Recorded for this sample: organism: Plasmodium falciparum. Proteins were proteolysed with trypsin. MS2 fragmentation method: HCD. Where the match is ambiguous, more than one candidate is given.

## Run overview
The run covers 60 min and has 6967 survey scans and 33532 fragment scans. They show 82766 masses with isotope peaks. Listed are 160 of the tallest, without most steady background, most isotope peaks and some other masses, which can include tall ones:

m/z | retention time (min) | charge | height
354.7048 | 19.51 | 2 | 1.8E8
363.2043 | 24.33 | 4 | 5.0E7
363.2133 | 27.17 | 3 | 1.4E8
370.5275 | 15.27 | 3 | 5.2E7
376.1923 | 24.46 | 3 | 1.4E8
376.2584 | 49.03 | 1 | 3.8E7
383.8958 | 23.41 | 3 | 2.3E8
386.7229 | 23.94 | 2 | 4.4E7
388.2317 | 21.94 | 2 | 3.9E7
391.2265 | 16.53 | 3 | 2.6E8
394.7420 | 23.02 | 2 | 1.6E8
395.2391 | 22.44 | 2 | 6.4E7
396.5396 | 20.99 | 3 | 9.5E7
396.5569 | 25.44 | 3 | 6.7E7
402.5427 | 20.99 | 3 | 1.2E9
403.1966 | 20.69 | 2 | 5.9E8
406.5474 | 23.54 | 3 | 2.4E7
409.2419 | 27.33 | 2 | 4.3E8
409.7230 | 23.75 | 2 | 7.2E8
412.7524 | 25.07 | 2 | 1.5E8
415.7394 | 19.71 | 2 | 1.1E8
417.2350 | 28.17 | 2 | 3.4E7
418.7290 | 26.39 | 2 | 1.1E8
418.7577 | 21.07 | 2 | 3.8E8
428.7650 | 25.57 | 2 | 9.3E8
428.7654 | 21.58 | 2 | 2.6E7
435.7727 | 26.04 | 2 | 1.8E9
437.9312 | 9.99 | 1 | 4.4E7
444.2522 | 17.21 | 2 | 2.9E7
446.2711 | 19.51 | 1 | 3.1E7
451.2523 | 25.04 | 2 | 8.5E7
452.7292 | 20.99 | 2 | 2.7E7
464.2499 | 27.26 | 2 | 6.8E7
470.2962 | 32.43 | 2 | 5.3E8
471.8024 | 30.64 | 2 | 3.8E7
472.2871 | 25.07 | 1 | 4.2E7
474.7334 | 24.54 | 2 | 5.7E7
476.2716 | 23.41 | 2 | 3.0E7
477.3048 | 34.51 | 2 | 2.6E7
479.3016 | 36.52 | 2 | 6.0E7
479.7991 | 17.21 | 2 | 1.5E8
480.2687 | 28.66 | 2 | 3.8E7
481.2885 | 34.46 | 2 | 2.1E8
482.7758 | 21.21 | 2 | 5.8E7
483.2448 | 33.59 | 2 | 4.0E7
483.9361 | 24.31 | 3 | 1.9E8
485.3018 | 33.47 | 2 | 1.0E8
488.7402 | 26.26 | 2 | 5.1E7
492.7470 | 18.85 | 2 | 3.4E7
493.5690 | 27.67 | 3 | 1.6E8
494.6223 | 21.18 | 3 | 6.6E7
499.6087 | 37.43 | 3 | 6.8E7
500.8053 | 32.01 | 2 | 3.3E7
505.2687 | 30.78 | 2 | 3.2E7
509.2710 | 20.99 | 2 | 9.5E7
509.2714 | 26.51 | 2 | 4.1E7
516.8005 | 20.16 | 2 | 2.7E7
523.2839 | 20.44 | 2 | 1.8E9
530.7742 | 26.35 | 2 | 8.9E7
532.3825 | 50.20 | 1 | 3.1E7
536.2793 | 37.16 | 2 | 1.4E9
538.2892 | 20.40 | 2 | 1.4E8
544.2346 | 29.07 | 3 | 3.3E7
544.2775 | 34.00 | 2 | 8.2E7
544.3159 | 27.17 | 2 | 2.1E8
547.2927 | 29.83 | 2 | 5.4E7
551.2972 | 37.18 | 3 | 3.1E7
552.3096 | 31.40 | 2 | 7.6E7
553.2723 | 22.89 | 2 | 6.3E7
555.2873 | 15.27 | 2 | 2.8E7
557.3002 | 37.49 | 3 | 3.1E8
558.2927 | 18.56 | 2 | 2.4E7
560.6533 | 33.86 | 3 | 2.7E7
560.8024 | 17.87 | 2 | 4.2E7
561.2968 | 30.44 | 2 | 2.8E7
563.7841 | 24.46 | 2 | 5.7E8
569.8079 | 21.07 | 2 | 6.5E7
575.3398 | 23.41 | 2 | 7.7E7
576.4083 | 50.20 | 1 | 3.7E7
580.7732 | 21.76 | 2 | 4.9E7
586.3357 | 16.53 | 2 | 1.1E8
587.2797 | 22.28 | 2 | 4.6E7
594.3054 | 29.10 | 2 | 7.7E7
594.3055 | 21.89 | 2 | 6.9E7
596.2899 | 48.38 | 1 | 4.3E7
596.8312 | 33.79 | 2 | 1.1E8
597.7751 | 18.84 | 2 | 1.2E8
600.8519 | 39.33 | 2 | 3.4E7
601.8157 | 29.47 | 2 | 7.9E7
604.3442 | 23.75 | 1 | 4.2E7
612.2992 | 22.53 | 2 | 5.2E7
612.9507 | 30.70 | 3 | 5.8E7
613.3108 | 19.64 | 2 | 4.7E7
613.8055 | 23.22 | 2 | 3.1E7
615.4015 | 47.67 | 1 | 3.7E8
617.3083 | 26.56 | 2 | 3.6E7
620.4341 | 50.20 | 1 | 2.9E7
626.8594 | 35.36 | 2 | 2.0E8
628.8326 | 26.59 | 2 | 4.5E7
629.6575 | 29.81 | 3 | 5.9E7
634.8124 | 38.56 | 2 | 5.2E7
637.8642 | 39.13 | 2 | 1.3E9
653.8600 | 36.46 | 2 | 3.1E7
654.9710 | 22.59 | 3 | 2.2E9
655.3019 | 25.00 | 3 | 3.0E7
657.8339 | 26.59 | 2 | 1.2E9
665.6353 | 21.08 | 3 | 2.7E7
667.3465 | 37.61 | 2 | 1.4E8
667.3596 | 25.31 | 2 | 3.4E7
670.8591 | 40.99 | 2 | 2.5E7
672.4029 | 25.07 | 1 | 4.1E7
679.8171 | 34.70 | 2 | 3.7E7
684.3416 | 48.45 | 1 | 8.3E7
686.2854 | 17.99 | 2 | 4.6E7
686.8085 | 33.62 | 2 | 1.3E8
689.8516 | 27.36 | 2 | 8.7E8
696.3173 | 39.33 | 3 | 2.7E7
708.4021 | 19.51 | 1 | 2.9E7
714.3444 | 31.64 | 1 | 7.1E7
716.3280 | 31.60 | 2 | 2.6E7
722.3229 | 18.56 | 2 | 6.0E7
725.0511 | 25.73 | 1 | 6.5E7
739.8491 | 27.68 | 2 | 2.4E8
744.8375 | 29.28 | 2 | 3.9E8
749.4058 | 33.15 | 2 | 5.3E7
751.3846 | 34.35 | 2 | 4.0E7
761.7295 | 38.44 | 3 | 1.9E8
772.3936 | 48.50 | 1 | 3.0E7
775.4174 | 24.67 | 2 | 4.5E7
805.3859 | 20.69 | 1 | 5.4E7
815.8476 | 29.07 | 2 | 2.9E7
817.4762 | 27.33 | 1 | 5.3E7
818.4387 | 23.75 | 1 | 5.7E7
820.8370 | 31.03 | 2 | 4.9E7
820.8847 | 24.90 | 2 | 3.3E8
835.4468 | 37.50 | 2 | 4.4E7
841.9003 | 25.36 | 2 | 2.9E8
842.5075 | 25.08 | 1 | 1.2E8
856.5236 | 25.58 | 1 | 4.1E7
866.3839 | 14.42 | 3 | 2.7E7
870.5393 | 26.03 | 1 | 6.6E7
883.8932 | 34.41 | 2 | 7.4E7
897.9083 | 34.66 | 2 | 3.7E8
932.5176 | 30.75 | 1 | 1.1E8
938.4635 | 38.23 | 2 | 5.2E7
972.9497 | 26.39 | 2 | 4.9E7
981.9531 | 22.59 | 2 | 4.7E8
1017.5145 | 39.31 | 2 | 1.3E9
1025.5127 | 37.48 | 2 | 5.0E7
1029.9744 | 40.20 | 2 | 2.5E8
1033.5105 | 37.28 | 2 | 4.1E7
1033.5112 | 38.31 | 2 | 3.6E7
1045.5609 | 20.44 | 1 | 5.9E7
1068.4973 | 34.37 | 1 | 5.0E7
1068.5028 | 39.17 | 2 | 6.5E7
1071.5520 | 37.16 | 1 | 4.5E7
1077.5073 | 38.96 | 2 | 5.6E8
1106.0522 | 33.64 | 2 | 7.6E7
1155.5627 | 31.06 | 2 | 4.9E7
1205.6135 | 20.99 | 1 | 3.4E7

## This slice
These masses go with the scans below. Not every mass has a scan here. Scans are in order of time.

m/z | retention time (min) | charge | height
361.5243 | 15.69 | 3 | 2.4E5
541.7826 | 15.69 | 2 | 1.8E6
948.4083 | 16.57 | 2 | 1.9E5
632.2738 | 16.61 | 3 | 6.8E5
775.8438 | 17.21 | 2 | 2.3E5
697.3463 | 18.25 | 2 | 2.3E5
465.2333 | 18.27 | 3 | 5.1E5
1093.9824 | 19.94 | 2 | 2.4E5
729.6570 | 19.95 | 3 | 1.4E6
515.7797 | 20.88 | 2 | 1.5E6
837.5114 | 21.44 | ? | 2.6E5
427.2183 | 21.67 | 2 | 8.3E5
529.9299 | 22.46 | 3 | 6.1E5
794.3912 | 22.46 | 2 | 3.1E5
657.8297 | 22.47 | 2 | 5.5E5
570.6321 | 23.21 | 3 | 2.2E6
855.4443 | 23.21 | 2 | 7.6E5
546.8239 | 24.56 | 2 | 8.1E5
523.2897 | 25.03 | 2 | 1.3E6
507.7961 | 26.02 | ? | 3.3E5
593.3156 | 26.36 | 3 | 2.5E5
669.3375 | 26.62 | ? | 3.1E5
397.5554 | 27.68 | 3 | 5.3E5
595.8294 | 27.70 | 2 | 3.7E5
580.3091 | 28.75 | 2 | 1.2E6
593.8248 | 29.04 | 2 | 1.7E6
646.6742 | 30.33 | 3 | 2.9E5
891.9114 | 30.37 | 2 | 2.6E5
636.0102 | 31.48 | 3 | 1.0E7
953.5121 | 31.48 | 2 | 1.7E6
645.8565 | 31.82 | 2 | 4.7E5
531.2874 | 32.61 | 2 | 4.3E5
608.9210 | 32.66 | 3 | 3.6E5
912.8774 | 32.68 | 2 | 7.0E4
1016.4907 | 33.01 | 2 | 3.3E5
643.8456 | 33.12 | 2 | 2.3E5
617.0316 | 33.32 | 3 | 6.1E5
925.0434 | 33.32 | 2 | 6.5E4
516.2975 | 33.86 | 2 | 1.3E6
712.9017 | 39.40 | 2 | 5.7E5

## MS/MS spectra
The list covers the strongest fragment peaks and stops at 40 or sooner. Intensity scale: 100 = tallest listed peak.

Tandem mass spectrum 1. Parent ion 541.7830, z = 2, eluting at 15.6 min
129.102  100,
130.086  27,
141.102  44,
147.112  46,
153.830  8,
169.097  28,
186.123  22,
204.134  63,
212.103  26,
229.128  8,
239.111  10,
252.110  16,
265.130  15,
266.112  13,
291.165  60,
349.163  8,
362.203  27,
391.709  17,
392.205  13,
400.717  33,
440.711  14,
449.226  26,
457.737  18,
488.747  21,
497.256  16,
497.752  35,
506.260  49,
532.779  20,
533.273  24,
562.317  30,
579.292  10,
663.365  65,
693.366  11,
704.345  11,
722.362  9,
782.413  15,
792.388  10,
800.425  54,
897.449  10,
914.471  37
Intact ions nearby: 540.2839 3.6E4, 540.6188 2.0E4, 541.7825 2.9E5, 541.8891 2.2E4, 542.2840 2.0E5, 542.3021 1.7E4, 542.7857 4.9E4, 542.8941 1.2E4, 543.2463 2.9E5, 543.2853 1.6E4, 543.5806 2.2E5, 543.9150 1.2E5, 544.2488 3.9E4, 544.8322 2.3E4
ID: APNHTSLASGK
Estimated confidence: 0.99
Interpreted peaks:
129.102  100 y1-H2O+,
130.086  27 y1-NH3+,
141.102  44 a2+,
147.112  46 y1+,
153.830  8 ?,
169.097  28 b2+,
186.123  22 y2-H2O+,
204.134  63 y2+,
212.103  26 int. PN,
229.128  8 ?,
239.111  10 int. HT,
252.110  16 int. NH,
265.130  15 b3-H2O+,
266.112  13 b3-NH3+,
291.165  60 y3+,
349.163  8 int. PNH,
362.203  27 y4+,
391.709  17 y8-H2O++,
392.205  13 y8-NH3++,
400.717  33 y8++,
440.711  14 ?,
449.226  26 y9-NH3++,
457.737  18 y9++,
488.747  21 ?,
497.256  16 y10-H2O++,
497.752  35 y10-NH3++,
506.260  49 y10++,
532.779  20 prec-H2O++,
533.273  24 prec-NH3++,
562.317  30 y6+,
579.292  10 ?,
663.365  65 y7+,
693.366  11 ?,
704.345  11 ?,
722.362  9 ?,
782.413  15 y8-H2O+,
792.388  10 b8+,
800.425  54 y8+,
897.449  10 y9-NH3+,
914.471  37 y9+

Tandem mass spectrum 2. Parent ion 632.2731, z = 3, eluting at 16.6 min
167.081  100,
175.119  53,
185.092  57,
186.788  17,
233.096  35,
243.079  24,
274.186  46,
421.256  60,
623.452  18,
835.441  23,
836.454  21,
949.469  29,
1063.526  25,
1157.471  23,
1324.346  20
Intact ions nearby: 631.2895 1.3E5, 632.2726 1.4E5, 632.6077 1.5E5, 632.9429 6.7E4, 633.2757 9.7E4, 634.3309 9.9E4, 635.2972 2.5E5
ID: EMNNDNNNNGDNKFVR
Estimated confidence: 0.90
Interpreted peaks:
167.081  100 ?,
175.119  53 y1+,
185.092  57 ?,
186.788  17 ?,
233.096  35 a2+,
243.079  24 b2-H2O+,
274.186  46 y2+,
421.256  60 y3+,
623.452  18 ?,
835.441  23 y7+,
836.454  21 ?,
949.469  29 ?,
1063.526  25 y9+,
1157.471  23 ?,
1324.346  20 ?

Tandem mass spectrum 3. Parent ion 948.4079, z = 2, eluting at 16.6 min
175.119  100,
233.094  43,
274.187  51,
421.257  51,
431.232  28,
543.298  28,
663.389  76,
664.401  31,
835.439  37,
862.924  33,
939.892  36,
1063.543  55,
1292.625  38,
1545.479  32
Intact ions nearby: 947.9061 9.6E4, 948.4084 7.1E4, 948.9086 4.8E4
ID: EMNNDNNNNGDNKFVR as its M+1 isotope
Estimated confidence: 0.85
Interpreted peaks:
175.119  100 y1+,
233.094  43 a2+,
274.187  51 y2+,
421.257  51 y3+,
431.232  28 ?,
543.298  28 ?,
663.389  76 y5+,
664.401  31 ?,
835.439  37 y7+,
862.924  33 ?,
939.892  36 ?,
1063.543  55 y9+,
1292.625  38 ?,
1545.479  32 ?

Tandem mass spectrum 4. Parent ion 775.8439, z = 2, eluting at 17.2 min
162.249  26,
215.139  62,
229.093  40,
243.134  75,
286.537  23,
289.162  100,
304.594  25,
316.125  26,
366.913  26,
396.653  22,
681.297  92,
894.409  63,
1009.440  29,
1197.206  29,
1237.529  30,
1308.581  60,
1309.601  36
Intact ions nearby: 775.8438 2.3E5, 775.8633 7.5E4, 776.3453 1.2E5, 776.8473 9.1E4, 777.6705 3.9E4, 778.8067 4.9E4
ID: IEANNDNVNYDNR
Estimated confidence: 0.99
Interpreted peaks:
162.249  26 ?,
215.139  62 a2+,
229.093  40 int. NN,
243.134  75 b2+,
286.537  23 ?,
289.162  100 y2+,
304.594  25 ?,
316.125  26 ?,
366.913  26 ?,
396.653  22 ?,
681.297  92 y5+,
894.409  63 y7+,
1009.440  29 y8+,
1197.206  29 ?,
1237.529  30 y10+,
1308.581  60 y11+,
1309.601  36 ?

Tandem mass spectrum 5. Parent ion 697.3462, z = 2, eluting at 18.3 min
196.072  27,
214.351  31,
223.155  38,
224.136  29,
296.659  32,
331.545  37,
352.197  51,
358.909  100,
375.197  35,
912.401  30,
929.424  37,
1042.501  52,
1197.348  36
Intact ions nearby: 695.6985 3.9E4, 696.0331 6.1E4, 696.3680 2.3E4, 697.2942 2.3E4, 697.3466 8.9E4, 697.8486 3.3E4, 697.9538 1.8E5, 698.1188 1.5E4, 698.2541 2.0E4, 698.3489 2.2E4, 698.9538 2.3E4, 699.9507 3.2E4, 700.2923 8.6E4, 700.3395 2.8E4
ID: ITHINNYYNNK
Estimated confidence: 0.90
Interpreted peaks:
196.072  27 ?,
214.351  31 ?,
223.155  38 ?,
224.136  29 ?,
296.659  32 ?,
331.545  37 ?,
352.197  51 b3+,
358.909  100 ?,
375.197  35 y3+,
912.401  30 y7-NH3+,
929.424  37 y7+,
1042.501  52 y8+,
1197.348  36 ?

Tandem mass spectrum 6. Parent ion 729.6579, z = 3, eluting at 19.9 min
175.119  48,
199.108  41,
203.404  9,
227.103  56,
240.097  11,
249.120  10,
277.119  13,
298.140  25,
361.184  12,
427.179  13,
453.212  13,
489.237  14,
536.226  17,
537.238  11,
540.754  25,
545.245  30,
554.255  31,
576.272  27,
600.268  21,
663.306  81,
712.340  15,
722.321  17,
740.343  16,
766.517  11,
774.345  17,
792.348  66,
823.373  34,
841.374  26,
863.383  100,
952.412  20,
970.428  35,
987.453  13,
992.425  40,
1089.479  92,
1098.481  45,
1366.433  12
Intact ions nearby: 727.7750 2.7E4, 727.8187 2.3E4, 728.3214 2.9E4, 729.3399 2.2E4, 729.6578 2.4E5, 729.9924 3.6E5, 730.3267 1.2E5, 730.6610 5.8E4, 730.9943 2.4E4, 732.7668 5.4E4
ID: VSEHTWTEQPEAESSQADR
Estimated confidence: 0.99
Interpreted peaks:
175.119  48 y1+,
199.108  41 int. PE-CO,
203.404  9 ?,
227.103  56 int. PE,
240.097  11 ?,
249.120  10 ?,
277.119  13 ?,
298.140  25 b3-H2O+,
361.184  12 y3+,
427.179  13 int. PEAE,
453.212  13 b4+,
489.237  14 y4+,
536.226  17 ?,
537.238  11 ?,
540.754  25 ?,
545.245  30 y10++,
554.255  31 b5+,
576.272  27 y5+,
600.268  21 y11-H2O++,
663.306  81 y6+,
712.340  15 a6+,
722.321  17 b6-H2O+,
740.343  16 b6+,
766.517  11 ?,
774.345  17 y7-H2O+,
792.348  66 y7+,
823.373  34 b7-H2O+,
841.374  26 b7+,
863.383  100 y8+,
952.412  20 b8-H2O+,
970.428  35 b8+,
987.453  13 ?,
992.425  40 y9+,
1089.479  92 y10+,
1098.481  45 b9+,
1366.433  12 ?

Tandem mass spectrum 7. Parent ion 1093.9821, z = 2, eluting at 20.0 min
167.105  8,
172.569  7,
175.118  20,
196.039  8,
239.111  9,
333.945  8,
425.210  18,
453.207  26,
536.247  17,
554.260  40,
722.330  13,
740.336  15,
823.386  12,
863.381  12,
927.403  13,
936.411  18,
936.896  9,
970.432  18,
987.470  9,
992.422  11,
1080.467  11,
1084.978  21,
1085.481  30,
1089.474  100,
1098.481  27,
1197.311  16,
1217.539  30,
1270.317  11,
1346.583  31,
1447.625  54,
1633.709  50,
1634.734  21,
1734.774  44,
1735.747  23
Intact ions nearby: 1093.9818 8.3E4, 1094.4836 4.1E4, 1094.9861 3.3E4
The same neutral mass as scan 6, in a different charge state and at about the same time. The peaks in common include that scan's b5+, b6+, b8+, b9+, y1+, y8+, y9+ and y10+.
ID: VSEHTWTEQPEAESSQADR
Estimated confidence: 0.99
Interpreted peaks:
167.105  8 ?,
172.569  7 ?,
175.118  20 y1+,
196.039  8 ?,
239.111  9 ?,
333.945  8 ?,
425.210  18 ?,
453.207  26 b4+,
536.247  17 b5-H2O+,
554.260  40 b5+,
722.330  13 b6-H2O+,
740.336  15 b6+,
823.386  12 b7-H2O+,
863.381  12 y8+,
927.403  13 y16-H2O++,
936.411  18 y16++,
936.896  9 ?,
970.432  18 b8+,
987.470  9 ?,
992.422  11 y9+,
1080.467  11 b9-H2O+,
1084.978  21 prec-H2O++,
1085.481  30 prec-NH3++,
1089.474  100 y10+,
1098.481  27 b9+,
1197.311  16 ?,
1217.539  30 y11+,
1270.317  11 ?,
1346.583  31 y12+,
1447.625  54 y13+,
1633.709  50 y14+,
1634.734  21 ?,
1734.774  44 y15+,
1735.747  23 ?

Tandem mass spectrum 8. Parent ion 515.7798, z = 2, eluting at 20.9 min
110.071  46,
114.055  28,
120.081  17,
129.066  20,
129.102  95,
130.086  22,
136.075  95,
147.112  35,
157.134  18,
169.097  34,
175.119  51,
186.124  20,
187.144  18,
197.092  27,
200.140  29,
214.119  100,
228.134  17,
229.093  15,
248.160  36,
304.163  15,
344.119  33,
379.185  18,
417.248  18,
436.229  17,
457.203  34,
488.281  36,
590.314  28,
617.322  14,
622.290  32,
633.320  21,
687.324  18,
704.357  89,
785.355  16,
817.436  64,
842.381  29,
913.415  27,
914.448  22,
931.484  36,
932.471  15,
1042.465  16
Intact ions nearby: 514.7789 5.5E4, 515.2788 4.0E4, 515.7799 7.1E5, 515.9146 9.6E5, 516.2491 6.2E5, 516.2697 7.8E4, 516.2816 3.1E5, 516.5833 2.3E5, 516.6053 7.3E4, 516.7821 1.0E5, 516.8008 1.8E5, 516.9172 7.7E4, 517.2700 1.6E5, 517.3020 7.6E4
ID: VNINNDITK
Estimated confidence: 0.99
Interpreted peaks:
110.071  46 ?,
114.055  28 ?,
120.081  17 ?,
129.066  20 ?,
129.102  95 y1-H2O+,
130.086  22 y1-NH3+,
136.075  95 ?,
147.112  35 y1+,
157.134  18 ?,
169.097  34 ?,
175.119  51 ?,
186.124  20 a2+,
187.144  18 ?,
197.092  27 b2-NH3+,
200.140  29 ?,
214.119  100 b2+,
228.134  17 ?,
229.093  15 ?,
248.160  36 y2+,
304.163  15 ?,
344.119  33 int. NND,
379.185  18 ?,
417.248  18 ?,
436.229  17 ?,
457.203  34 int. INND,
488.281  36 ?,
590.314  28 y5+,
617.322  14 ?,
622.290  32 ?,
633.320  21 ?,
687.324  18 y6-NH3+,
704.357  89 y6+,
785.355  16 ?,
817.436  64 y7+,
842.381  29 ?,
913.415  27 ?,
914.448  22 y8-NH3+,
931.484  36 y8+,
932.471  15 ?,
1042.465  16 ?

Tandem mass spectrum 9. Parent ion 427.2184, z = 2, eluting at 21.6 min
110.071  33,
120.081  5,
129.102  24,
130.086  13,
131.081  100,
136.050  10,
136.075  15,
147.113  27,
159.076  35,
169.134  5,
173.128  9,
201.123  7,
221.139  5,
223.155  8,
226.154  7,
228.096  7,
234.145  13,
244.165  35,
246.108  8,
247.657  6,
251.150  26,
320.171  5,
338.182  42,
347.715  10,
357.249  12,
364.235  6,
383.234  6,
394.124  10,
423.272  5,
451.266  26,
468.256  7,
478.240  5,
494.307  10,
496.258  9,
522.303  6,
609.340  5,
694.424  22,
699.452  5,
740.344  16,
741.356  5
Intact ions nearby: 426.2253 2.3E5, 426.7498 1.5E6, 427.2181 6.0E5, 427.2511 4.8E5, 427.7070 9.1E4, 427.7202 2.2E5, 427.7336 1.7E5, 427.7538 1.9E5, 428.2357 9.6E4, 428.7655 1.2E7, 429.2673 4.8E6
ID: DYDLISK
Estimated confidence: 0.60
Interpreted peaks:
110.071  33 ?,
120.081  5 ?,
129.102  24 y1-H2O+,
130.086  13 y1-NH3+,
131.081  100 ?,
136.050  10 ?,
136.075  15 imm(Y),
147.113  27 y1+,
159.076  35 ?,
169.134  5 ?,
173.128  9 ?,
201.123  7 ?,
221.139  5 ?,
223.155  8 ?,
226.154  7 ?,
228.096  7 ?,
234.145  13 y2+,
244.165  35 ?,
246.108  8 ?,
247.657  6 ?,
251.150  26 ?,
320.171  5 ?,
338.182  42 ?,
347.715  10 ?,
357.249  12 ?,
364.235  6 ?,
383.234  6 ?,
394.124  10 b3+,
423.272  5 ?,
451.266  26 ?,
468.256  7 ?,
478.240  5 ?,
494.307  10 ?,
496.258  9 ?,
522.303  6 ?,
609.340  5 ?,
694.424  22 ?,
699.452  5 ?,
740.344  16 ?,
741.356  5 ?
Apparently also in the isolation window: SASLHLPK, 2+, precursor 426.75. Ions: 159.076 b2+, 244.165 y2+, 246.108 b3+, 357.249 y3+, 494.307 y4+, 609.340 b6+, 694.424 y6+

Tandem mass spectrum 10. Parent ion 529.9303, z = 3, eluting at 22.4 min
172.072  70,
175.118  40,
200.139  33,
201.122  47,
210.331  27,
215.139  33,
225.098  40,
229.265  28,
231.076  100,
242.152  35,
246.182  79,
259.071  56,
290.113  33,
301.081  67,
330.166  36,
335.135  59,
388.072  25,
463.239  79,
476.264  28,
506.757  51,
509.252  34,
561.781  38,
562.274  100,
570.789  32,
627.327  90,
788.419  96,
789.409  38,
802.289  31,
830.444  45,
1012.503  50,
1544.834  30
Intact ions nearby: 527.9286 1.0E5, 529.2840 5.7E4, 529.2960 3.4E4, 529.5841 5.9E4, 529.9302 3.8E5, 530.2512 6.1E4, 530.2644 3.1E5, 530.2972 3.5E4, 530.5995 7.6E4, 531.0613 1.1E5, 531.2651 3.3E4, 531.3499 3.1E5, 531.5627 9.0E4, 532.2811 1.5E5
ID: NGYLQSHGNLEEVK
Estimated confidence: 0.99
Interpreted peaks:
172.072  70 b2+,
175.118  40 ?,
200.139  33 ?,
201.122  47 ?,
210.331  27 ?,
215.139  33 ?,
225.098  40 int. SH,
229.265  28 ?,
231.076  100 ?,
242.152  35 int. LQ,
246.182  79 y2+,
259.071  56 ?,
290.113  33 ?,
301.081  67 ?,
330.166  36 ?,
335.135  59 b3+,
388.072  25 ?,
463.239  79 y8++,
476.264  28 ?,
506.757  51 y9++,
509.252  34 ?,
561.781  38 y10-H2O++,
562.274  100 y10-NH3++,
570.789  32 y10++,
627.327  90 y11++,
788.419  96 y7+,
789.409  38 ?,
802.289  31 ?,
830.444  45 ?,
1012.503  50 y9+,
1544.834  30 ?

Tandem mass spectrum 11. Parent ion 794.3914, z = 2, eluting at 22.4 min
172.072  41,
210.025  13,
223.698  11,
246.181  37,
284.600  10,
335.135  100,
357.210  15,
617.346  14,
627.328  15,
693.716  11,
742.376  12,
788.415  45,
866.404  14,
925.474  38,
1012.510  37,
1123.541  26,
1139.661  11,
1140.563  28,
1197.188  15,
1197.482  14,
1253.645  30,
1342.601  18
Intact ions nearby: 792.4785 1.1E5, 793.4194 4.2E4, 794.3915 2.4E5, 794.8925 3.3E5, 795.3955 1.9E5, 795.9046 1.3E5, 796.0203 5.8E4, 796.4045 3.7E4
Same neutral mass as scan 10, at another charge and at about the same time. Recurring here: that scan's b2+, b3+, y2+, y7+, y9+ and y11++.
ID: NGYLQSHGNLEEVK
Estimated confidence: 0.99
Interpreted peaks:
172.072  41 b2+,
210.025  13 ?,
223.698  11 ?,
246.181  37 y2+,
284.600  10 ?,
335.135  100 b3+,
357.210  15 y3-H2O+,
617.346  14 y5+,
627.328  15 y11++,
693.716  11 ?,
742.376  12 ?,
788.415  45 y7+,
866.404  14 ?,
925.474  38 y8+,
1012.510  37 y9+,
1123.541  26 y10-NH3+,
1139.661  11 ?,
1140.563  28 y10+,
1197.188  15 ?,
1197.482  14 ?,
1253.645  30 y11+,
1342.601  18 b12+

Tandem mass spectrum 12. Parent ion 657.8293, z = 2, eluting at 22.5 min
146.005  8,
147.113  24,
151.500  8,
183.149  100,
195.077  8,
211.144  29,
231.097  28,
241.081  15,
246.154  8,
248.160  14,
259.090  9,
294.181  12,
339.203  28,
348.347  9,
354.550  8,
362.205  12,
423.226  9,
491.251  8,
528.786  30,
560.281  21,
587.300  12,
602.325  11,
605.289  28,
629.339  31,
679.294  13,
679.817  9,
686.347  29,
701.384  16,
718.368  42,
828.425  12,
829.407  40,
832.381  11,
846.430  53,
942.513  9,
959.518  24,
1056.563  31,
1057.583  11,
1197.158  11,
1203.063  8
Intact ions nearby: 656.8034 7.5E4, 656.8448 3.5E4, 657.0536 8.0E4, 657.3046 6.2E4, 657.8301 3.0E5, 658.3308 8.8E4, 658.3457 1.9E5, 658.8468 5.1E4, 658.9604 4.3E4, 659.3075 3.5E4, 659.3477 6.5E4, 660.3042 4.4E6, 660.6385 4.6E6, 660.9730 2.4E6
ID: EEPIQINENTK
Estimated confidence: 0.99
Interpreted peaks:
146.005  8 ?,
147.113  24 y1+,
151.500  8 ?,
183.149  100 int. PI-CO,
195.077  8 ?,
211.144  29 int. PI,
231.097  28 a2+,
241.081  15 b2-H2O+,
246.154  8 ?,
248.160  14 y2+,
259.090  9 b2+,
294.181  12 ?,
339.203  28 int. PIQ,
348.347  9 ?,
354.550  8 ?,
362.205  12 y3+,
423.226  9 ?,
491.251  8 y4+,
528.786  30 y9++,
560.281  21 ?,
587.300  12 ?,
602.325  11 ?,
605.289  28 y5+,
629.339  31 ?,
679.294  13 ?,
679.817  9 ?,
686.347  29 ?,
701.384  16 ?,
718.368  42 y6+,
828.425  12 y7-H2O+,
829.407  40 y7-NH3+,
832.381  11 ?,
846.430  53 y7+,
942.513  9 ?,
959.518  24 y8+,
1056.563  31 y9+,
1057.583  11 ?,
1197.158  11 ?,
1203.063  8 ?

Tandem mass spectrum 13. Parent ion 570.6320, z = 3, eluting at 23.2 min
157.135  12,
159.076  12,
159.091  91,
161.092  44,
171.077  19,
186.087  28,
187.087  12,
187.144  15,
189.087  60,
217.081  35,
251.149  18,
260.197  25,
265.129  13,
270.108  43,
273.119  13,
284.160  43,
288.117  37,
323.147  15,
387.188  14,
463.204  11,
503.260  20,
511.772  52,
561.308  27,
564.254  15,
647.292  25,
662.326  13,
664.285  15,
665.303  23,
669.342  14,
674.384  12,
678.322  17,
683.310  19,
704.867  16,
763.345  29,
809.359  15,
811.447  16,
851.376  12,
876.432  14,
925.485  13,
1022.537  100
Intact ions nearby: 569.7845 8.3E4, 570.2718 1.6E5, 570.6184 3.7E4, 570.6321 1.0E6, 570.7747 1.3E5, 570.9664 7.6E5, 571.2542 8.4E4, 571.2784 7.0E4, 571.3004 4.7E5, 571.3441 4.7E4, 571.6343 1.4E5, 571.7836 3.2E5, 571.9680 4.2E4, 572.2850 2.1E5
ID: STIASEVPNHNSNVLK
Estimated confidence: 0.99
Interpreted peaks:
157.135  12 ?,
159.076  12 int. AS,
159.091  91 ?,
161.092  44 a2+,
171.077  19 b2-H2O+,
186.087  28 ?,
187.087  12 ?,
187.144  15 ?,
189.087  60 b2+,
217.081  35 int. SE,
251.149  18 ?,
260.197  25 y2+,
265.129  13 ?,
270.108  43 int. ASE-H2O,
273.119  13 ?,
284.160  43 b3-H2O+,
288.117  37 int. ASE,
323.147  15 ?,
387.188  14 int. ASEV,
463.204  11 int. PNHN,
503.260  20 y9-NH3++,
511.772  52 y9++,
561.308  27 y10++,
564.254  15 ?,
647.292  25 ?,
662.326  13 ?,
664.285  15 ?,
665.303  23 ?,
669.342  14 y12++,
674.384  12 y6+,
678.322  17 ?,
683.310  19 ?,
704.867  16 y13++,
763.345  29 ?,
809.359  15 ?,
811.447  16 y7+,
851.376  12 ?,
876.432  14 ?,
925.485  13 y8+,
1022.537  100 y9+

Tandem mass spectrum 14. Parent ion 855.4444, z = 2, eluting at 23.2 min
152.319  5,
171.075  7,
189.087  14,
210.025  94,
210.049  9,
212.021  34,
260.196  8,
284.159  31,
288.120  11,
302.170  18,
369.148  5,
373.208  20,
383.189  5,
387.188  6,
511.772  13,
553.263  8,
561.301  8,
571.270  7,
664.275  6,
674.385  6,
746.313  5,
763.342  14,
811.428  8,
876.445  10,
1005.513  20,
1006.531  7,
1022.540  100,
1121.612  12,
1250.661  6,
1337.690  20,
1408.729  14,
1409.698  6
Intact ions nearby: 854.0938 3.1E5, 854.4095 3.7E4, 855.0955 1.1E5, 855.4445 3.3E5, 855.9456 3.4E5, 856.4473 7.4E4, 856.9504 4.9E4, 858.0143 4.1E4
Same neutral mass as scan 13, at another charge and at about the same time. The peaks in common include scan 13's b2+, y2+, y6+, y7+, y9+, y9++ and y10++.
ID: STIASEVPNHNSNVLK
Estimated confidence: 0.99
Interpreted peaks:
152.319  5 ?,
171.075  7 b2-H2O+,
189.087  14 b2+,
210.025  94 ?,
210.049  9 ?,
212.021  34 ?,
260.196  8 y2+,
284.159  31 b3-H2O+,
288.120  11 int. ASE,
302.170  18 b3+,
369.148  5 ?,
373.208  20 b4+,
383.189  5 ?,
387.188  6 int. ASEV,
511.772  13 y9++,
553.263  8 ?,
561.301  8 y10++,
571.270  7 b6-H2O+,
664.275  6 ?,
674.385  6 y6+,
746.313  5 ?,
763.342  14 ?,
811.428  8 y7+,
876.445  10 ?,
1005.513  20 y9-NH3+,
1006.531  7 ?,
1022.540  100 y9+,
1121.612  12 y10+,
1250.661  6 y11+,
1337.690  20 y12+,
1408.729  14 y13+,
1409.698  6 ?

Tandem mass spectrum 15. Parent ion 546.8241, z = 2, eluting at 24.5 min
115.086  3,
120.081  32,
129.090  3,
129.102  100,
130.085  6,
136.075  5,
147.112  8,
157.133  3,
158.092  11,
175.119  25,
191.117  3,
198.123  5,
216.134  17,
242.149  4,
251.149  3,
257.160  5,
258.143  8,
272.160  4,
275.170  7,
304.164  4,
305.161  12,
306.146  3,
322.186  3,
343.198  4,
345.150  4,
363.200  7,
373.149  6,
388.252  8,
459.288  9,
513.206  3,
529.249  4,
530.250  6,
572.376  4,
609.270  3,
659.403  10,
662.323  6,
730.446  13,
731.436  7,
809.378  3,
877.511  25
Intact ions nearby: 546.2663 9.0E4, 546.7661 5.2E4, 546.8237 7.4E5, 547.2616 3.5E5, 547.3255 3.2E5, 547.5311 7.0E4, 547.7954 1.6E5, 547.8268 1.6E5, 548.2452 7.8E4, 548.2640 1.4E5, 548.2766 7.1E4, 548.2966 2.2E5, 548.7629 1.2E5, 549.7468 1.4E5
ID: SKFASLALQK
Estimated confidence: 0.99
Interpreted peaks:
115.086  3 ?,
120.081  32 imm(F),
129.090  3 ?,
129.102  100 y1-H2O+,
130.085  6 y1-NH3+,
136.075  5 ?,
147.112  8 y1+,
157.133  3 ?,
158.092  11 ?,
175.119  25 ?,
191.117  3 ?,
198.123  5 b2-H2O+,
216.134  17 b2+,
242.149  4 ?,
251.149  3 ?,
257.160  5 y2-H2O+,
258.143  8 y2-NH3+,
272.160  4 int. ASL,
275.170  7 y2+,
304.164  4 ?,
305.161  12 ?,
306.146  3 int. FAS,
322.186  3 ?,
343.198  4 int. ASLA,
345.150  4 ?,
363.200  7 b3+,
373.149  6 ?,
388.252  8 y3+,
459.288  9 y4+,
513.206  3 ?,
529.249  4 ?,
530.250  6 ?,
572.376  4 y5+,
609.270  3 ?,
659.403  10 y6+,
662.323  6 ?,
730.446  13 y7+,
731.436  7 ?,
809.378  3 ?,
877.511  25 y8+

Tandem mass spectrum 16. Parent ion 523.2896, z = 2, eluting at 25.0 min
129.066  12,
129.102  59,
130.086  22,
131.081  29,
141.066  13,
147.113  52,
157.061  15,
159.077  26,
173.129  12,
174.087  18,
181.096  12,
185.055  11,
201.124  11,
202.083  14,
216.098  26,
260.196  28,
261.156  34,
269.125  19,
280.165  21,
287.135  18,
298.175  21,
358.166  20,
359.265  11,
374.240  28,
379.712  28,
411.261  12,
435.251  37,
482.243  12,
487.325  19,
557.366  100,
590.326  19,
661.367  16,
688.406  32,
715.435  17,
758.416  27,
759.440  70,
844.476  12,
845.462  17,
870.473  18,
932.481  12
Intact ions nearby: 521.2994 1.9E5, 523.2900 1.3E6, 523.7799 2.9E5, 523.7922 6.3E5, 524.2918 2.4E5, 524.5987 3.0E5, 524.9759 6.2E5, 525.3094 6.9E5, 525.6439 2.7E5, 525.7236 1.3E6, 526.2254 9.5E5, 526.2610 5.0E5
ID: ASQAMPTVIK
Estimated confidence: 0.99
Interpreted peaks:
129.066  12 ?,
129.102  59 y1-H2O+,
130.086  22 y1-NH3+,
131.081  29 a2+,
141.066  13 b2-H2O+,
147.113  52 y1+,
157.061  15 ?,
159.077  26 b2+,
173.129  12 int. TV-CO,
174.087  18 ?,
181.096  12 ?,
185.055  11 ?,
201.124  11 int. TV,
202.083  14 ?,
216.098  26 int. SQ,
260.196  28 y2+,
261.156  34 ?,
269.125  19 b3-H2O+,
280.165  21 int. PTV-H2O,
287.135  18 b3+,
298.175  21 int. PTV,
358.166  20 ?,
359.265  11 y3+,
374.240  28 ?,
379.712  28 ?,
411.261  12 int. PTVI,
435.251  37 y8-H2O++,
482.243  12 ?,
487.325  19 ?,
557.366  100 y5+,
590.326  19 ?,
661.367  16 ?,
688.406  32 y6+,
715.435  17 ?,
758.416  27 ?,
759.440  70 y7+,
844.476  12 ?,
845.462  17 ?,
870.473  18 y8-NH3+,
932.481  12 ?

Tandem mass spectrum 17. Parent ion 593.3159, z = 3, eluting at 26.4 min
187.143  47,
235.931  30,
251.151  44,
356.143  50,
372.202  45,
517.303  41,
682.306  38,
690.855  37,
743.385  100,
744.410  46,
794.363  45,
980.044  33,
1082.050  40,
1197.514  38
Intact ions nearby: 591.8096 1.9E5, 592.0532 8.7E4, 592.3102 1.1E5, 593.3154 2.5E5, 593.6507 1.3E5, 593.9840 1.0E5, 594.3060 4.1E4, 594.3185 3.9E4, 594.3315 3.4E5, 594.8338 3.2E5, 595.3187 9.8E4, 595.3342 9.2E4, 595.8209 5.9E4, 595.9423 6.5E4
ID: DGIIHEEIKPEELQK
Estimated confidence: 0.60
Interpreted peaks:
187.143  47 ?,
235.931  30 ?,
251.151  44 ?,
356.143  50 int. PEE,
372.202  45 y6++,
517.303  41 y4+,
682.306  38 ?,
690.855  37 ?,
743.385  100 y6+,
744.410  46 ?,
794.363  45 b7+,
980.044  33 ?,
1082.050  40 ?,
1197.514  38 ?

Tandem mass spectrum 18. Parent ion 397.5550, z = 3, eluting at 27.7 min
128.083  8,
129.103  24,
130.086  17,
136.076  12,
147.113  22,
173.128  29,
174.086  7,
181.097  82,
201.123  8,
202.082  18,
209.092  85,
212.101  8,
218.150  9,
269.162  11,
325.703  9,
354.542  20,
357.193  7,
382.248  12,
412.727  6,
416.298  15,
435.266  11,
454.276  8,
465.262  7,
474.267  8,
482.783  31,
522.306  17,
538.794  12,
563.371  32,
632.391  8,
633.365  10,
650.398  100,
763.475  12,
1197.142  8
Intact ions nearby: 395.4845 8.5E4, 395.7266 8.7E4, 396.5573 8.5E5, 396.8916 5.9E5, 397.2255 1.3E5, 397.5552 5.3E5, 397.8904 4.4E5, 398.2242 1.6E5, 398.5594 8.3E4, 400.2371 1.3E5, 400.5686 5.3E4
ID: EPGGSLSFLRK
Estimated confidence: 0.99
Interpreted peaks:
128.083  8 ?,
129.103  24 y1-H2O+,
130.086  17 y1-NH3+,
136.076  12 ?,
147.113  22 y1+,
173.128  29 int. SL-CO,
174.086  7 ?,
181.097  82 ?,
201.123  8 int. SL,
202.082  18 int. GGS,
209.092  85 b2-H2O+,
212.101  8 int. PGG,
218.150  9 ?,
269.162  11 ?,
325.703  9 y5++,
354.542  20 y10+++,
357.193  7 ?,
382.248  12 y6++,
412.727  6 ?,
416.298  15 y3+,
435.266  11 ?,
454.276  8 y8++,
465.262  7 ?,
474.267  8 y9-NH3++,
482.783  31 y9++,
522.306  17 y10-H2O++,
538.794  12 ?,
563.371  32 y4+,
632.391  8 y5-H2O+,
633.365  10 y5-NH3+,
650.398  100 y5+,
763.475  12 y6+,
1197.142  8 ?

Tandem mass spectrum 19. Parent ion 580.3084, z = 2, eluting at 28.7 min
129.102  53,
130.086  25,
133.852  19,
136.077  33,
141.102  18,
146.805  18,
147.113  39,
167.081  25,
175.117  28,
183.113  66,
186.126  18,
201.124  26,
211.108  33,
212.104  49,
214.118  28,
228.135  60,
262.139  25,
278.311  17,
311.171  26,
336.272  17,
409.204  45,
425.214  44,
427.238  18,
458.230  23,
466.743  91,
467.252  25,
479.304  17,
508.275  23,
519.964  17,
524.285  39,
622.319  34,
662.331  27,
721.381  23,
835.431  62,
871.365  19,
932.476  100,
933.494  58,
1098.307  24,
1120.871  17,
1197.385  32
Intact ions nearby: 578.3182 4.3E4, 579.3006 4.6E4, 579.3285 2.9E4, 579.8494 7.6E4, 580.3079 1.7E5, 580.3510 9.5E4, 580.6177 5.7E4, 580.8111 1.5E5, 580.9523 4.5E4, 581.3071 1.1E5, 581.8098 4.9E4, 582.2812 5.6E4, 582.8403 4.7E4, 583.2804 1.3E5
ID: INPNVNVFDK
Estimated confidence: 0.99
Interpreted peaks:
129.102  53 y1-H2O+,
130.086  25 y1-NH3+,
133.852  19 ?,
136.077  33 ?,
141.102  18 ?,
146.805  18 ?,
147.113  39 y1+,
167.081  25 ?,
175.117  28 ?,
183.113  66 ?,
186.126  18 ?,
201.124  26 ?,
211.108  33 b2-NH3+,
212.104  49 int. NP,
214.118  28 int. NV,
228.135  60 b2+,
262.139  25 y2+,
278.311  17 ?,
311.171  26 int. PNV,
336.272  17 ?,
409.204  45 y3+,
425.214  44 int. NPNV,
427.238  18 ?,
458.230  23 y8-NH3++,
466.743  91 y8++,
467.252  25 ?,
479.304  17 ?,
508.275  23 y4+,
519.964  17 ?,
524.285  39 ?,
622.319  34 y5+,
662.331  27 ?,
721.381  23 y6+,
835.431  62 y7+,
871.365  19 ?,
932.476  100 y8+,
933.494  58 ?,
1098.307  24 ?,
1120.871  17 ?,
1197.385  32 ?

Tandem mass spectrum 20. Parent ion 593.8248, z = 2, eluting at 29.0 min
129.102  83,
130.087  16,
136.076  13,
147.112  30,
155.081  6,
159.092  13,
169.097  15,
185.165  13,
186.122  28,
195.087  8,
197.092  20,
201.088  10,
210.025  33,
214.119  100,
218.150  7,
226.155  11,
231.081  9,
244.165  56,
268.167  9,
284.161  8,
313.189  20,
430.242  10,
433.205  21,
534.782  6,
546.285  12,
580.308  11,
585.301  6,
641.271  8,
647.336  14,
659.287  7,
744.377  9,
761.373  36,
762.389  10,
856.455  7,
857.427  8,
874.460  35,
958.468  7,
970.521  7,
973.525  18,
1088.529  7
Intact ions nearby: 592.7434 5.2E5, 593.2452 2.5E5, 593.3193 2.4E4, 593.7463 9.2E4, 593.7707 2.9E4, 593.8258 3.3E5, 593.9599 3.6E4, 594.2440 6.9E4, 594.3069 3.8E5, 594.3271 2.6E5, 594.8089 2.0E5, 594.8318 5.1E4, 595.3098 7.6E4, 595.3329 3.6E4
ID: VNVLNTLNGDK
Estimated confidence: 0.99
Interpreted peaks:
129.102  83 y1-H2O+,
130.087  16 y1-NH3+,
136.076  13 ?,
147.112  30 y1+,
155.081  6 ?,
159.092  13 ?,
169.097  15 ?,
185.165  13 ?,
186.122  28 a2+,
195.087  8 ?,
197.092  20 b2-NH3+,
201.088  10 ?,
210.025  33 ?,
214.119  100 b2+,
218.150  7 ?,
226.155  11 ?,
231.081  9 ?,
244.165  56 ?,
268.167  9 ?,
284.161  8 ?,
313.189  20 b3+,
430.242  10 ?,
433.205  21 y4+,
534.782  6 ?,
546.285  12 y5+,
580.308  11 ?,
585.301  6 prec-NH3++,
641.271  8 ?,
647.336  14 y6+,
659.287  7 ?,
744.377  9 ?,
761.373  36 y7+,
762.389  10 ?,
856.455  7 y8-H2O+,
857.427  8 y8-NH3+,
874.460  35 y8+,
958.468  7 ?,
970.521  7 ?,
973.525  18 y9+,
1088.529  7 ?

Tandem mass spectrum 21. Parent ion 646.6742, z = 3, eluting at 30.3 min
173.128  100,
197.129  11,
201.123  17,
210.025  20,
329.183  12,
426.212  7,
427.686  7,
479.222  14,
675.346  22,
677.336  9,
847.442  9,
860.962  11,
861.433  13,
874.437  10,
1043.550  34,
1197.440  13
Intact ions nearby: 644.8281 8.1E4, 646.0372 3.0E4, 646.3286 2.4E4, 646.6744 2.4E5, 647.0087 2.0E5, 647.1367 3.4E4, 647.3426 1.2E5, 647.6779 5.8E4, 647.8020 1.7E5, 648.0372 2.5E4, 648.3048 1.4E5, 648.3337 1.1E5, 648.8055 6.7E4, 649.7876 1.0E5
ID: SLQLTNTHPVATPVNW[Dioxidation]K
Estimated confidence: 0.40
Interpreted peaks:
173.128  100 a2+,
197.129  11 int. PV,
201.123  17 b2+,
210.025  20 ?,
329.183  12 b3+,
426.212  7 ?,
427.686  7 ?,
479.222  14 y3+,
675.346  22 y5+,
677.336  9 ?,
847.442  9 y7+,
860.962  11 ?,
861.433  13 ?,
874.437  10 ?,
1043.550  34 y9+,
1197.440  13 ?

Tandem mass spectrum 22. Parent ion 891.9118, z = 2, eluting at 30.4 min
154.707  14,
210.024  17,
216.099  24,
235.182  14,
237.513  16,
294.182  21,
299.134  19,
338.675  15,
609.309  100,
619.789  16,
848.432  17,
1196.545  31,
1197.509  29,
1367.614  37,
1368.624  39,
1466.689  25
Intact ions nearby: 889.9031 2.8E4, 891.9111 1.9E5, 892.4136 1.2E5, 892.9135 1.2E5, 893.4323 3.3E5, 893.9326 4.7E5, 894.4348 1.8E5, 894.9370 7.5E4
ID: QSTVGNCNIEQPSMFK
Estimated confidence: 0.90
Interpreted peaks:
154.707  14 ?,
210.024  17 ?,
216.099  24 b2+,
235.182  14 ?,
237.513  16 ?,
294.182  21 y2+,
299.134  19 b3-H2O+,
338.675  15 ?,
609.309  100 y5+,
619.789  16 ?,
848.432  17 ?,
1196.545  31 y10+,
1197.509  29 ?,
1367.614  37 y12+,
1368.624  39 y12+ M+1,
1466.689  25 y13+

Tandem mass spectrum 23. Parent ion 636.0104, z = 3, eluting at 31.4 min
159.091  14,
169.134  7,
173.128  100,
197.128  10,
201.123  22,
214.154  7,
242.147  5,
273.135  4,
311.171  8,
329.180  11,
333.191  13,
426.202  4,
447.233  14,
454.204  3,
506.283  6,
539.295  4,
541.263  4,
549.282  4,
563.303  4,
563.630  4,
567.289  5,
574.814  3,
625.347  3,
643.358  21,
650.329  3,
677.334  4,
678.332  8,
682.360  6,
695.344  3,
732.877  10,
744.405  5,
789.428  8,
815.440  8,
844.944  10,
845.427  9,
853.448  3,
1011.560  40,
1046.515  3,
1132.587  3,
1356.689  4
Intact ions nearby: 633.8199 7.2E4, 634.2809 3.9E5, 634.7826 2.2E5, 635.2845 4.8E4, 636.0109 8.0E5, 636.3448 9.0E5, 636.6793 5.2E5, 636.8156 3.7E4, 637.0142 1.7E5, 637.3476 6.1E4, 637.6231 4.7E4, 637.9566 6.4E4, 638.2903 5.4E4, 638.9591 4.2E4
ID: SLQLTNTHPVATPVNWK
Estimated confidence: 0.99
Interpreted peaks:
159.091  14 imm(W),
169.134  7 int. PV-CO,
173.128  100 a2+,
197.128  10 int. PV,
201.123  22 b2+,
214.154  7 int. LQ-CO,
242.147  5 int. LQ,
273.135  4 ?,
311.171  8 b3-H2O+,
329.180  11 b3+,
333.191  13 y2+,
426.202  4 ?,
447.233  14 y3+,
454.204  3 int. TNTH,
506.283  6 y9++,
539.295  4 ?,
541.263  4 ?,
549.282  4 ?,
563.303  4 ?,
563.630  4 ?,
567.289  5 ?,
574.814  3 y10++,
625.347  3 y11++,
643.358  21 y5+,
650.329  3 ?,
677.334  4 ?,
678.332  8 ?,
682.360  6 y12++,
695.344  3 ?,
732.877  10 y13++,
744.405  5 y6+,
789.428  8 y14++,
815.440  8 y7+,
844.944  10 y15-NH3++,
845.427  9 ?,
853.448  3 y15++,
1011.560  40 y9+,
1046.515  3 ?,
1132.587  3 ?,
1356.689  4 ?

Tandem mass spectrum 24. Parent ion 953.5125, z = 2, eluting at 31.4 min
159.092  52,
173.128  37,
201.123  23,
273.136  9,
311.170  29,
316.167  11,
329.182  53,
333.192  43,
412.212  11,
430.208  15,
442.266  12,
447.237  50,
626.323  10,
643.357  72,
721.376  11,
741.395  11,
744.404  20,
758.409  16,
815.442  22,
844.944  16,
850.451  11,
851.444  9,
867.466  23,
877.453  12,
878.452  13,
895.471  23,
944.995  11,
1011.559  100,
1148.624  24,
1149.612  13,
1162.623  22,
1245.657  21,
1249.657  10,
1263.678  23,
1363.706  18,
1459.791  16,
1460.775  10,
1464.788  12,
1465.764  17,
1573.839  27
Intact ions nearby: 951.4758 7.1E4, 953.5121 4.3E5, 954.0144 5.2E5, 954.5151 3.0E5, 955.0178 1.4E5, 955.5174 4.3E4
Same neutral mass as scan 23, in a different charge state and at about the same time. Shared peaks include that scan's b2+, b3+, y2+, y3+, y5+, y6+, y7+ and y9+.
ID: SLQLTNTHPVATPVNWK
Estimated confidence: 0.99
Interpreted peaks:
159.092  52 imm(W),
173.128  37 a2+,
201.123  23 b2+,
273.136  9 ?,
311.170  29 b3-H2O+,
316.167  11 y2-NH3+,
329.182  53 b3+,
333.192  43 y2+,
412.212  11 ?,
430.208  15 y3-NH3+,
442.266  12 b4+,
447.237  50 y3+,
626.323  10 y5-NH3+,
643.357  72 y5+,
721.376  11 ?,
741.395  11 ?,
744.404  20 y6+,
758.409  16 b7+,
815.442  22 y7+,
844.944  16 y15-NH3++,
850.451  11 ?,
851.444  9 ?,
867.466  23 a8+,
877.453  12 b8-H2O+,
878.452  13 b8-H2O+ M+1,
895.471  23 b8+,
944.995  11 prec-NH3++,
1011.559  100 y9+,
1148.624  24 y10+,
1149.612  13 ?,
1162.623  22 b11+,
1245.657  21 b12-H2O+,
1249.657  10 y11+,
1263.678  23 b12+,
1363.706  18 y12+,
1459.791  16 b14+,
1460.775  10 ?,
1464.788  12 ?,
1465.764  17 ?,
1573.839  27 b15+

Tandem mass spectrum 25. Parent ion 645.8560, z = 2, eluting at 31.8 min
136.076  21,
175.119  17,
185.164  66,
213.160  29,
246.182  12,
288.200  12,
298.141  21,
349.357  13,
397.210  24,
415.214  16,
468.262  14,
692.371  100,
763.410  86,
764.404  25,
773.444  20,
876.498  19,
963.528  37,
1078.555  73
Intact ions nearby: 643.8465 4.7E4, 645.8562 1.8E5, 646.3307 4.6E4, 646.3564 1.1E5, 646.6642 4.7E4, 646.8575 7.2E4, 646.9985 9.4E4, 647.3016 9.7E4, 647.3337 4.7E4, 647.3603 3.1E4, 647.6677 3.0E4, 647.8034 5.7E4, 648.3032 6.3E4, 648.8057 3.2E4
ID: LVDSIAPSIYGR
Estimated confidence: 0.99
Interpreted peaks:
136.076  21 imm(Y),
175.119  17 y1+,
185.164  66 a2+,
213.160  29 b2+,
246.182  12 ?,
288.200  12 ?,
298.141  21 ?,
349.357  13 ?,
397.210  24 b4-H2O+,
415.214  16 b4+,
468.262  14 ?,
692.371  100 y6+,
763.410  86 y7+,
764.404  25 ?,
773.444  20 ?,
876.498  19 y8+,
963.528  37 y9+,
1078.555  73 y10+

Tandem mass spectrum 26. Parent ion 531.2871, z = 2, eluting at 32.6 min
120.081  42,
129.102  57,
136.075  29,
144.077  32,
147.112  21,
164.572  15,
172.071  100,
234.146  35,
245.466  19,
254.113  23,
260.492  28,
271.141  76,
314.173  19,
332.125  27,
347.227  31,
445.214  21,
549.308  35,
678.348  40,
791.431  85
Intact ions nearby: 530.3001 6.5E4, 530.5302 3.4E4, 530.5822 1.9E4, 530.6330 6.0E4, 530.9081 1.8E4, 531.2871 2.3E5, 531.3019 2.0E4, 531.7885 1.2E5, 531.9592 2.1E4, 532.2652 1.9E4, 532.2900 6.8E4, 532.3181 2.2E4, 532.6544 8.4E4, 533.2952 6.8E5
ID: NGVLEAMISK
Estimated confidence: 0.99
Interpreted peaks:
120.081  42 ?,
129.102  57 y1-H2O+,
136.075  29 ?,
144.077  32 a2+,
147.112  21 y1+,
164.572  15 ?,
172.071  100 b2+,
234.146  35 y2+,
245.466  19 ?,
254.113  23 b3-NH3+,
260.492  28 ?,
271.141  76 b3+,
314.173  19 int. LEA,
332.125  27 int. EAM,
347.227  31 y3+,
445.214  21 int. LEAM,
549.308  35 y5+,
678.348  40 y6+,
791.431  85 y7+

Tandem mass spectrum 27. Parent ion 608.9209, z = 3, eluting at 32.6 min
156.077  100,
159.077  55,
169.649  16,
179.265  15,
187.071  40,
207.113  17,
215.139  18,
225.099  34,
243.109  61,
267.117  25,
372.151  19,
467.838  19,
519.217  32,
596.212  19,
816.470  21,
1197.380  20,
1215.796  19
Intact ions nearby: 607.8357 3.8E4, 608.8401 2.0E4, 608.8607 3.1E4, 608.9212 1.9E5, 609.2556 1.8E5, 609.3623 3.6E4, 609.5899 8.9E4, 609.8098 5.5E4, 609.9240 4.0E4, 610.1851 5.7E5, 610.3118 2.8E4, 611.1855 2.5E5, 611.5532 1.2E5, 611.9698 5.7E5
ID: GEEDYHNLNSFFESH
Estimated confidence: 0.90
Interpreted peaks:
156.077  100 y1+,
159.077  55 a2+,
169.649  16 ?,
179.265  15 ?,
187.071  40 b2+,
207.113  17 ?,
215.139  18 ?,
225.099  34 y2-H2O+,
243.109  61 y2+,
267.117  25 ?,
372.151  19 y3+,
467.838  19 ?,
519.217  32 y4+,
596.212  19 ?,
816.470  21 ?,
1197.380  20 ?,
1215.796  19 ?

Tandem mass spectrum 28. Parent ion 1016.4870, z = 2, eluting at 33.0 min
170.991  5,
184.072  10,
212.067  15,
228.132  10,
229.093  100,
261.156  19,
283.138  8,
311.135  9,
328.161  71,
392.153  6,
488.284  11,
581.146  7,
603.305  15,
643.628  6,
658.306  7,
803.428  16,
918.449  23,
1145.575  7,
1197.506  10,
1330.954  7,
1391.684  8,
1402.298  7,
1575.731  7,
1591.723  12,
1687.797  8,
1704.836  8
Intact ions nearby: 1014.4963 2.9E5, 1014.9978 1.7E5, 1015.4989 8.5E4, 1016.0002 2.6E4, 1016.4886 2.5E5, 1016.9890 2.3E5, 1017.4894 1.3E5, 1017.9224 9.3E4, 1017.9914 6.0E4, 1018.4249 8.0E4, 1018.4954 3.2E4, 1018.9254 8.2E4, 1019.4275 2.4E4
ID: NNVISNMNNIDSIDNINK
Estimated confidence: 0.99
Interpreted peaks:
170.991  5 ?,
184.072  10 ?,
212.067  15 b2-NH3+,
228.132  10 int. NI,
229.093  100 b2+,
261.156  19 y2+,
283.138  8 ?,
311.135  9 b3-NH3+,
328.161  71 b3+,
392.153  6 ?,
488.284  11 y4+,
581.146  7 ?,
603.305  15 y5+,
643.628  6 ?,
658.306  7 ?,
803.428  16 y7+,
918.449  23 y8+,
1145.575  7 y10+,
1197.506  10 ?,
1330.954  7 ?,
1391.684  8 ?,
1402.298  7 ?,
1575.731  7 ?,
1591.723  12 y14+,
1687.797  8 y15-NH3+,
1704.836  8 y15+

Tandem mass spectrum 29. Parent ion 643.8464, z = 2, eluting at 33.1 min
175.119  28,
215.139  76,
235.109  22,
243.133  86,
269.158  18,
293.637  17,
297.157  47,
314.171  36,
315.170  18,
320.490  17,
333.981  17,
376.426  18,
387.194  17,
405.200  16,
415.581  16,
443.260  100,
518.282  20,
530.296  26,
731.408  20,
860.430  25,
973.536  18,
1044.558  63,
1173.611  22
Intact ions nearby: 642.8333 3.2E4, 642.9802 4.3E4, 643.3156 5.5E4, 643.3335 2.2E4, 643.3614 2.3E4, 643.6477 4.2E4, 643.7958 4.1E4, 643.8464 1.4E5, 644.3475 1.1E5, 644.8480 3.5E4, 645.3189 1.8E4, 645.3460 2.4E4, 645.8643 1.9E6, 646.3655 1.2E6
ID: IEAIENVLEEK
Estimated confidence: 0.99
Interpreted peaks:
175.119  28 ?,
215.139  76 a2+,
235.109  22 ?,
243.133  86 b2+,
269.158  18 ?,
293.637  17 ?,
297.157  47 ?,
314.171  36 b3+,
315.170  18 ?,
320.490  17 ?,
333.981  17 ?,
376.426  18 ?,
387.194  17 y3-H2O+,
405.200  16 y3+,
415.581  16 ?,
443.260  100 ?,
518.282  20 y4+,
530.296  26 ?,
731.408  20 y6+,
860.430  25 y7+,
973.536  18 y8+,
1044.558  63 y9+,
1173.611  22 y10+

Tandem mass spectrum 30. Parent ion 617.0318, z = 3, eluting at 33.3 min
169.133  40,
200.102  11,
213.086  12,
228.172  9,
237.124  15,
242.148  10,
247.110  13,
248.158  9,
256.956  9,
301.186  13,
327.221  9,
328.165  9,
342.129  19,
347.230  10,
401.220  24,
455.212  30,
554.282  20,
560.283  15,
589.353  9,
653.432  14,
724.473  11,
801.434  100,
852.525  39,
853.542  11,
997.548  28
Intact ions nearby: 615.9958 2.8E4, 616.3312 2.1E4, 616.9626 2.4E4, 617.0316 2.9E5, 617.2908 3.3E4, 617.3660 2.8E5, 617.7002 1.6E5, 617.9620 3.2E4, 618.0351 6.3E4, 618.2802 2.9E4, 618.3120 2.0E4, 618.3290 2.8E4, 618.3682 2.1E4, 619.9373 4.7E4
ID: VKLALQAQPVPDELVTK
Estimated confidence: 0.99
Interpreted peaks:
169.133  40 ?,
200.102  11 int. QA,
213.086  12 int. PD,
228.172  9 b2+,
237.124  15 ?,
242.148  10 int. LQ,
247.110  13 ?,
248.158  9 y2+,
256.956  9 ?,
301.186  13 ?,
327.221  9 b6++,
328.165  9 ?,
342.129  19 int. PDE,
347.230  10 y3+,
401.220  24 y7++,
455.212  30 int. PDEL,
554.282  20 int. PDELV,
560.283  15 ?,
589.353  9 y5+,
653.432  14 b6+,
724.473  11 b7+,
801.434  100 y7+,
852.525  39 b8+,
853.542  11 ?,
997.548  28 y9+

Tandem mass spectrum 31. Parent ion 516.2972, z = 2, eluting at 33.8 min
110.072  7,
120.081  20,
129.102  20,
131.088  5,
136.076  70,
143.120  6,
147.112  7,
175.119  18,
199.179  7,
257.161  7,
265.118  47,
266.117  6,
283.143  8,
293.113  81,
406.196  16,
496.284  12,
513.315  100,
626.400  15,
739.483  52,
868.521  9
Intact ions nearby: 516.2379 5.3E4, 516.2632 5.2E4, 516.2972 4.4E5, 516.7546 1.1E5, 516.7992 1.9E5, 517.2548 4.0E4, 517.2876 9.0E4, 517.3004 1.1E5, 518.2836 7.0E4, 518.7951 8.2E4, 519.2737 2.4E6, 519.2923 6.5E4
ID: YELIPLQR
Estimated confidence: 0.99
Interpreted peaks:
110.072  7 ?,
120.081  20 ?,
129.102  20 ?,
131.088  5 ?,
136.076  70 imm(Y),
143.120  6 ?,
147.112  7 ?,
175.119  18 y1+,
199.179  7 ?,
257.161  7 y4++,
265.118  47 a2+,
266.117  6 ?,
283.143  8 ?,
293.113  81 b2+,
406.196  16 b3+,
496.284  12 y4-NH3+,
513.315  100 y4+,
626.400  15 y5+,
739.483  52 y6+,
868.521  9 y7+

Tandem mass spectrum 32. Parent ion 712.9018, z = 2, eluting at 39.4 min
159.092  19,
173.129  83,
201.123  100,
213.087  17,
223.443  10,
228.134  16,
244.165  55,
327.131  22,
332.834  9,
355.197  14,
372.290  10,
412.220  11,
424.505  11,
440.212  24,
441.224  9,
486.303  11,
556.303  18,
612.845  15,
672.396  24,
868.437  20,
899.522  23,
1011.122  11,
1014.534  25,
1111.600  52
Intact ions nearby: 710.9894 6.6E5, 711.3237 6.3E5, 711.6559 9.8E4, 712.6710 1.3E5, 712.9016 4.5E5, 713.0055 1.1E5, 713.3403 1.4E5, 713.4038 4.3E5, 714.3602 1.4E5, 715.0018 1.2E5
ID: SILPDNISVLEPK
Estimated confidence: 0.99
Interpreted peaks:
159.092  19 ?,
173.129  83 a2+,
201.123  100 b2+,
213.087  17 int. PD,
223.443  10 ?,
228.134  16 int. NI,
244.165  55 y2+,
327.131  22 int. PDN,
332.834  9 ?,
355.197  14 y3-H2O+,
372.290  10 ?,
412.220  11 ?,
424.505  11 ?,
440.212  24 int. LPDN,
441.224  9 ?,
486.303  11 ?,
556.303  18 y10++,
612.845  15 y11++,
672.396  24 y6+,
868.437  20 ?,
899.522  23 y8+,
1011.122  11 ?,
1014.534  25 y9+,
1111.600  52 y10+

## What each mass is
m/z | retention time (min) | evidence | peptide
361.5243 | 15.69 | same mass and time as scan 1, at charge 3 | APNHTSLASGK
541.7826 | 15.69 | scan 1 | APNHTSLASGK
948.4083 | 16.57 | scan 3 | EMNNDNNNNGDNKFVR as its M+1 isotope
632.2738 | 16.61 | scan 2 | EMNNDNNNNGDNKFVR
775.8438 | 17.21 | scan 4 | IEANNDNVNYDNR
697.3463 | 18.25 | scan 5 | ITHINNYYNNK
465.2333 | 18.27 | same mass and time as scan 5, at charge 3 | ITHINNYYNNK
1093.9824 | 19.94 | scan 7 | VSEHTWTEQPEAESSQADR
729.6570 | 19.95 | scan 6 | VSEHTWTEQPEAESSQADR
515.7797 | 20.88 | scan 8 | VNINNDITK
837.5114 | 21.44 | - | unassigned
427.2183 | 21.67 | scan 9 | DYDLISK (uncertain)
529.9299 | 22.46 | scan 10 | NGYLQSHGNLEEVK
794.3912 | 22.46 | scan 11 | NGYLQSHGNLEEVK
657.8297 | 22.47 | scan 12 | EEPIQINENTK
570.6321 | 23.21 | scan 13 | STIASEVPNHNSNVLK
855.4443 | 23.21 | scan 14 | STIASEVPNHNSNVLK
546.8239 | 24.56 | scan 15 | SKFASLALQK
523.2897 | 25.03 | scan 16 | ASQAMPTVIK
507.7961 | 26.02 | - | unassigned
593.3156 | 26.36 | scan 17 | DGIIHEEIKPEELQK (uncertain)
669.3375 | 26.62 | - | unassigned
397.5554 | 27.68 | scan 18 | EPGGSLSFLRK
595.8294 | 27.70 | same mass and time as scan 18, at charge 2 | EPGGSLSFLRK
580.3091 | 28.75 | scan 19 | INPNVNVFDK
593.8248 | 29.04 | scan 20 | VNVLNTLNGDK
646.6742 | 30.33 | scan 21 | SLQLTNTHPVATPVNW[Dioxidation]K (only a guess)
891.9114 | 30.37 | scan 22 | QSTVGNCNIEQPSMFK
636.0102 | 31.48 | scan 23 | SLQLTNTHPVATPVNWK
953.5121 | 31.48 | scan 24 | SLQLTNTHPVATPVNWK
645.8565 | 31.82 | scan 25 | LVDSIAPSIYGR
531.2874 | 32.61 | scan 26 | NGVLEAMISK
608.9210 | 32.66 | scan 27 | GEEDYHNLNSFFESH
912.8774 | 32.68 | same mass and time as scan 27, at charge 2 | GEEDYHNLNSFFESH
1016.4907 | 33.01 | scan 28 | NNVISNMNNIDSIDNINK
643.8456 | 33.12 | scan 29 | IEAIENVLEEK
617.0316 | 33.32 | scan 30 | VKLALQAQPVPDELVTK
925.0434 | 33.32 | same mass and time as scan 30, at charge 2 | VKLALQAQPVPDELVTK
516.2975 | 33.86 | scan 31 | YELIPLQR
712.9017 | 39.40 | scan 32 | SILPDNISVLEPK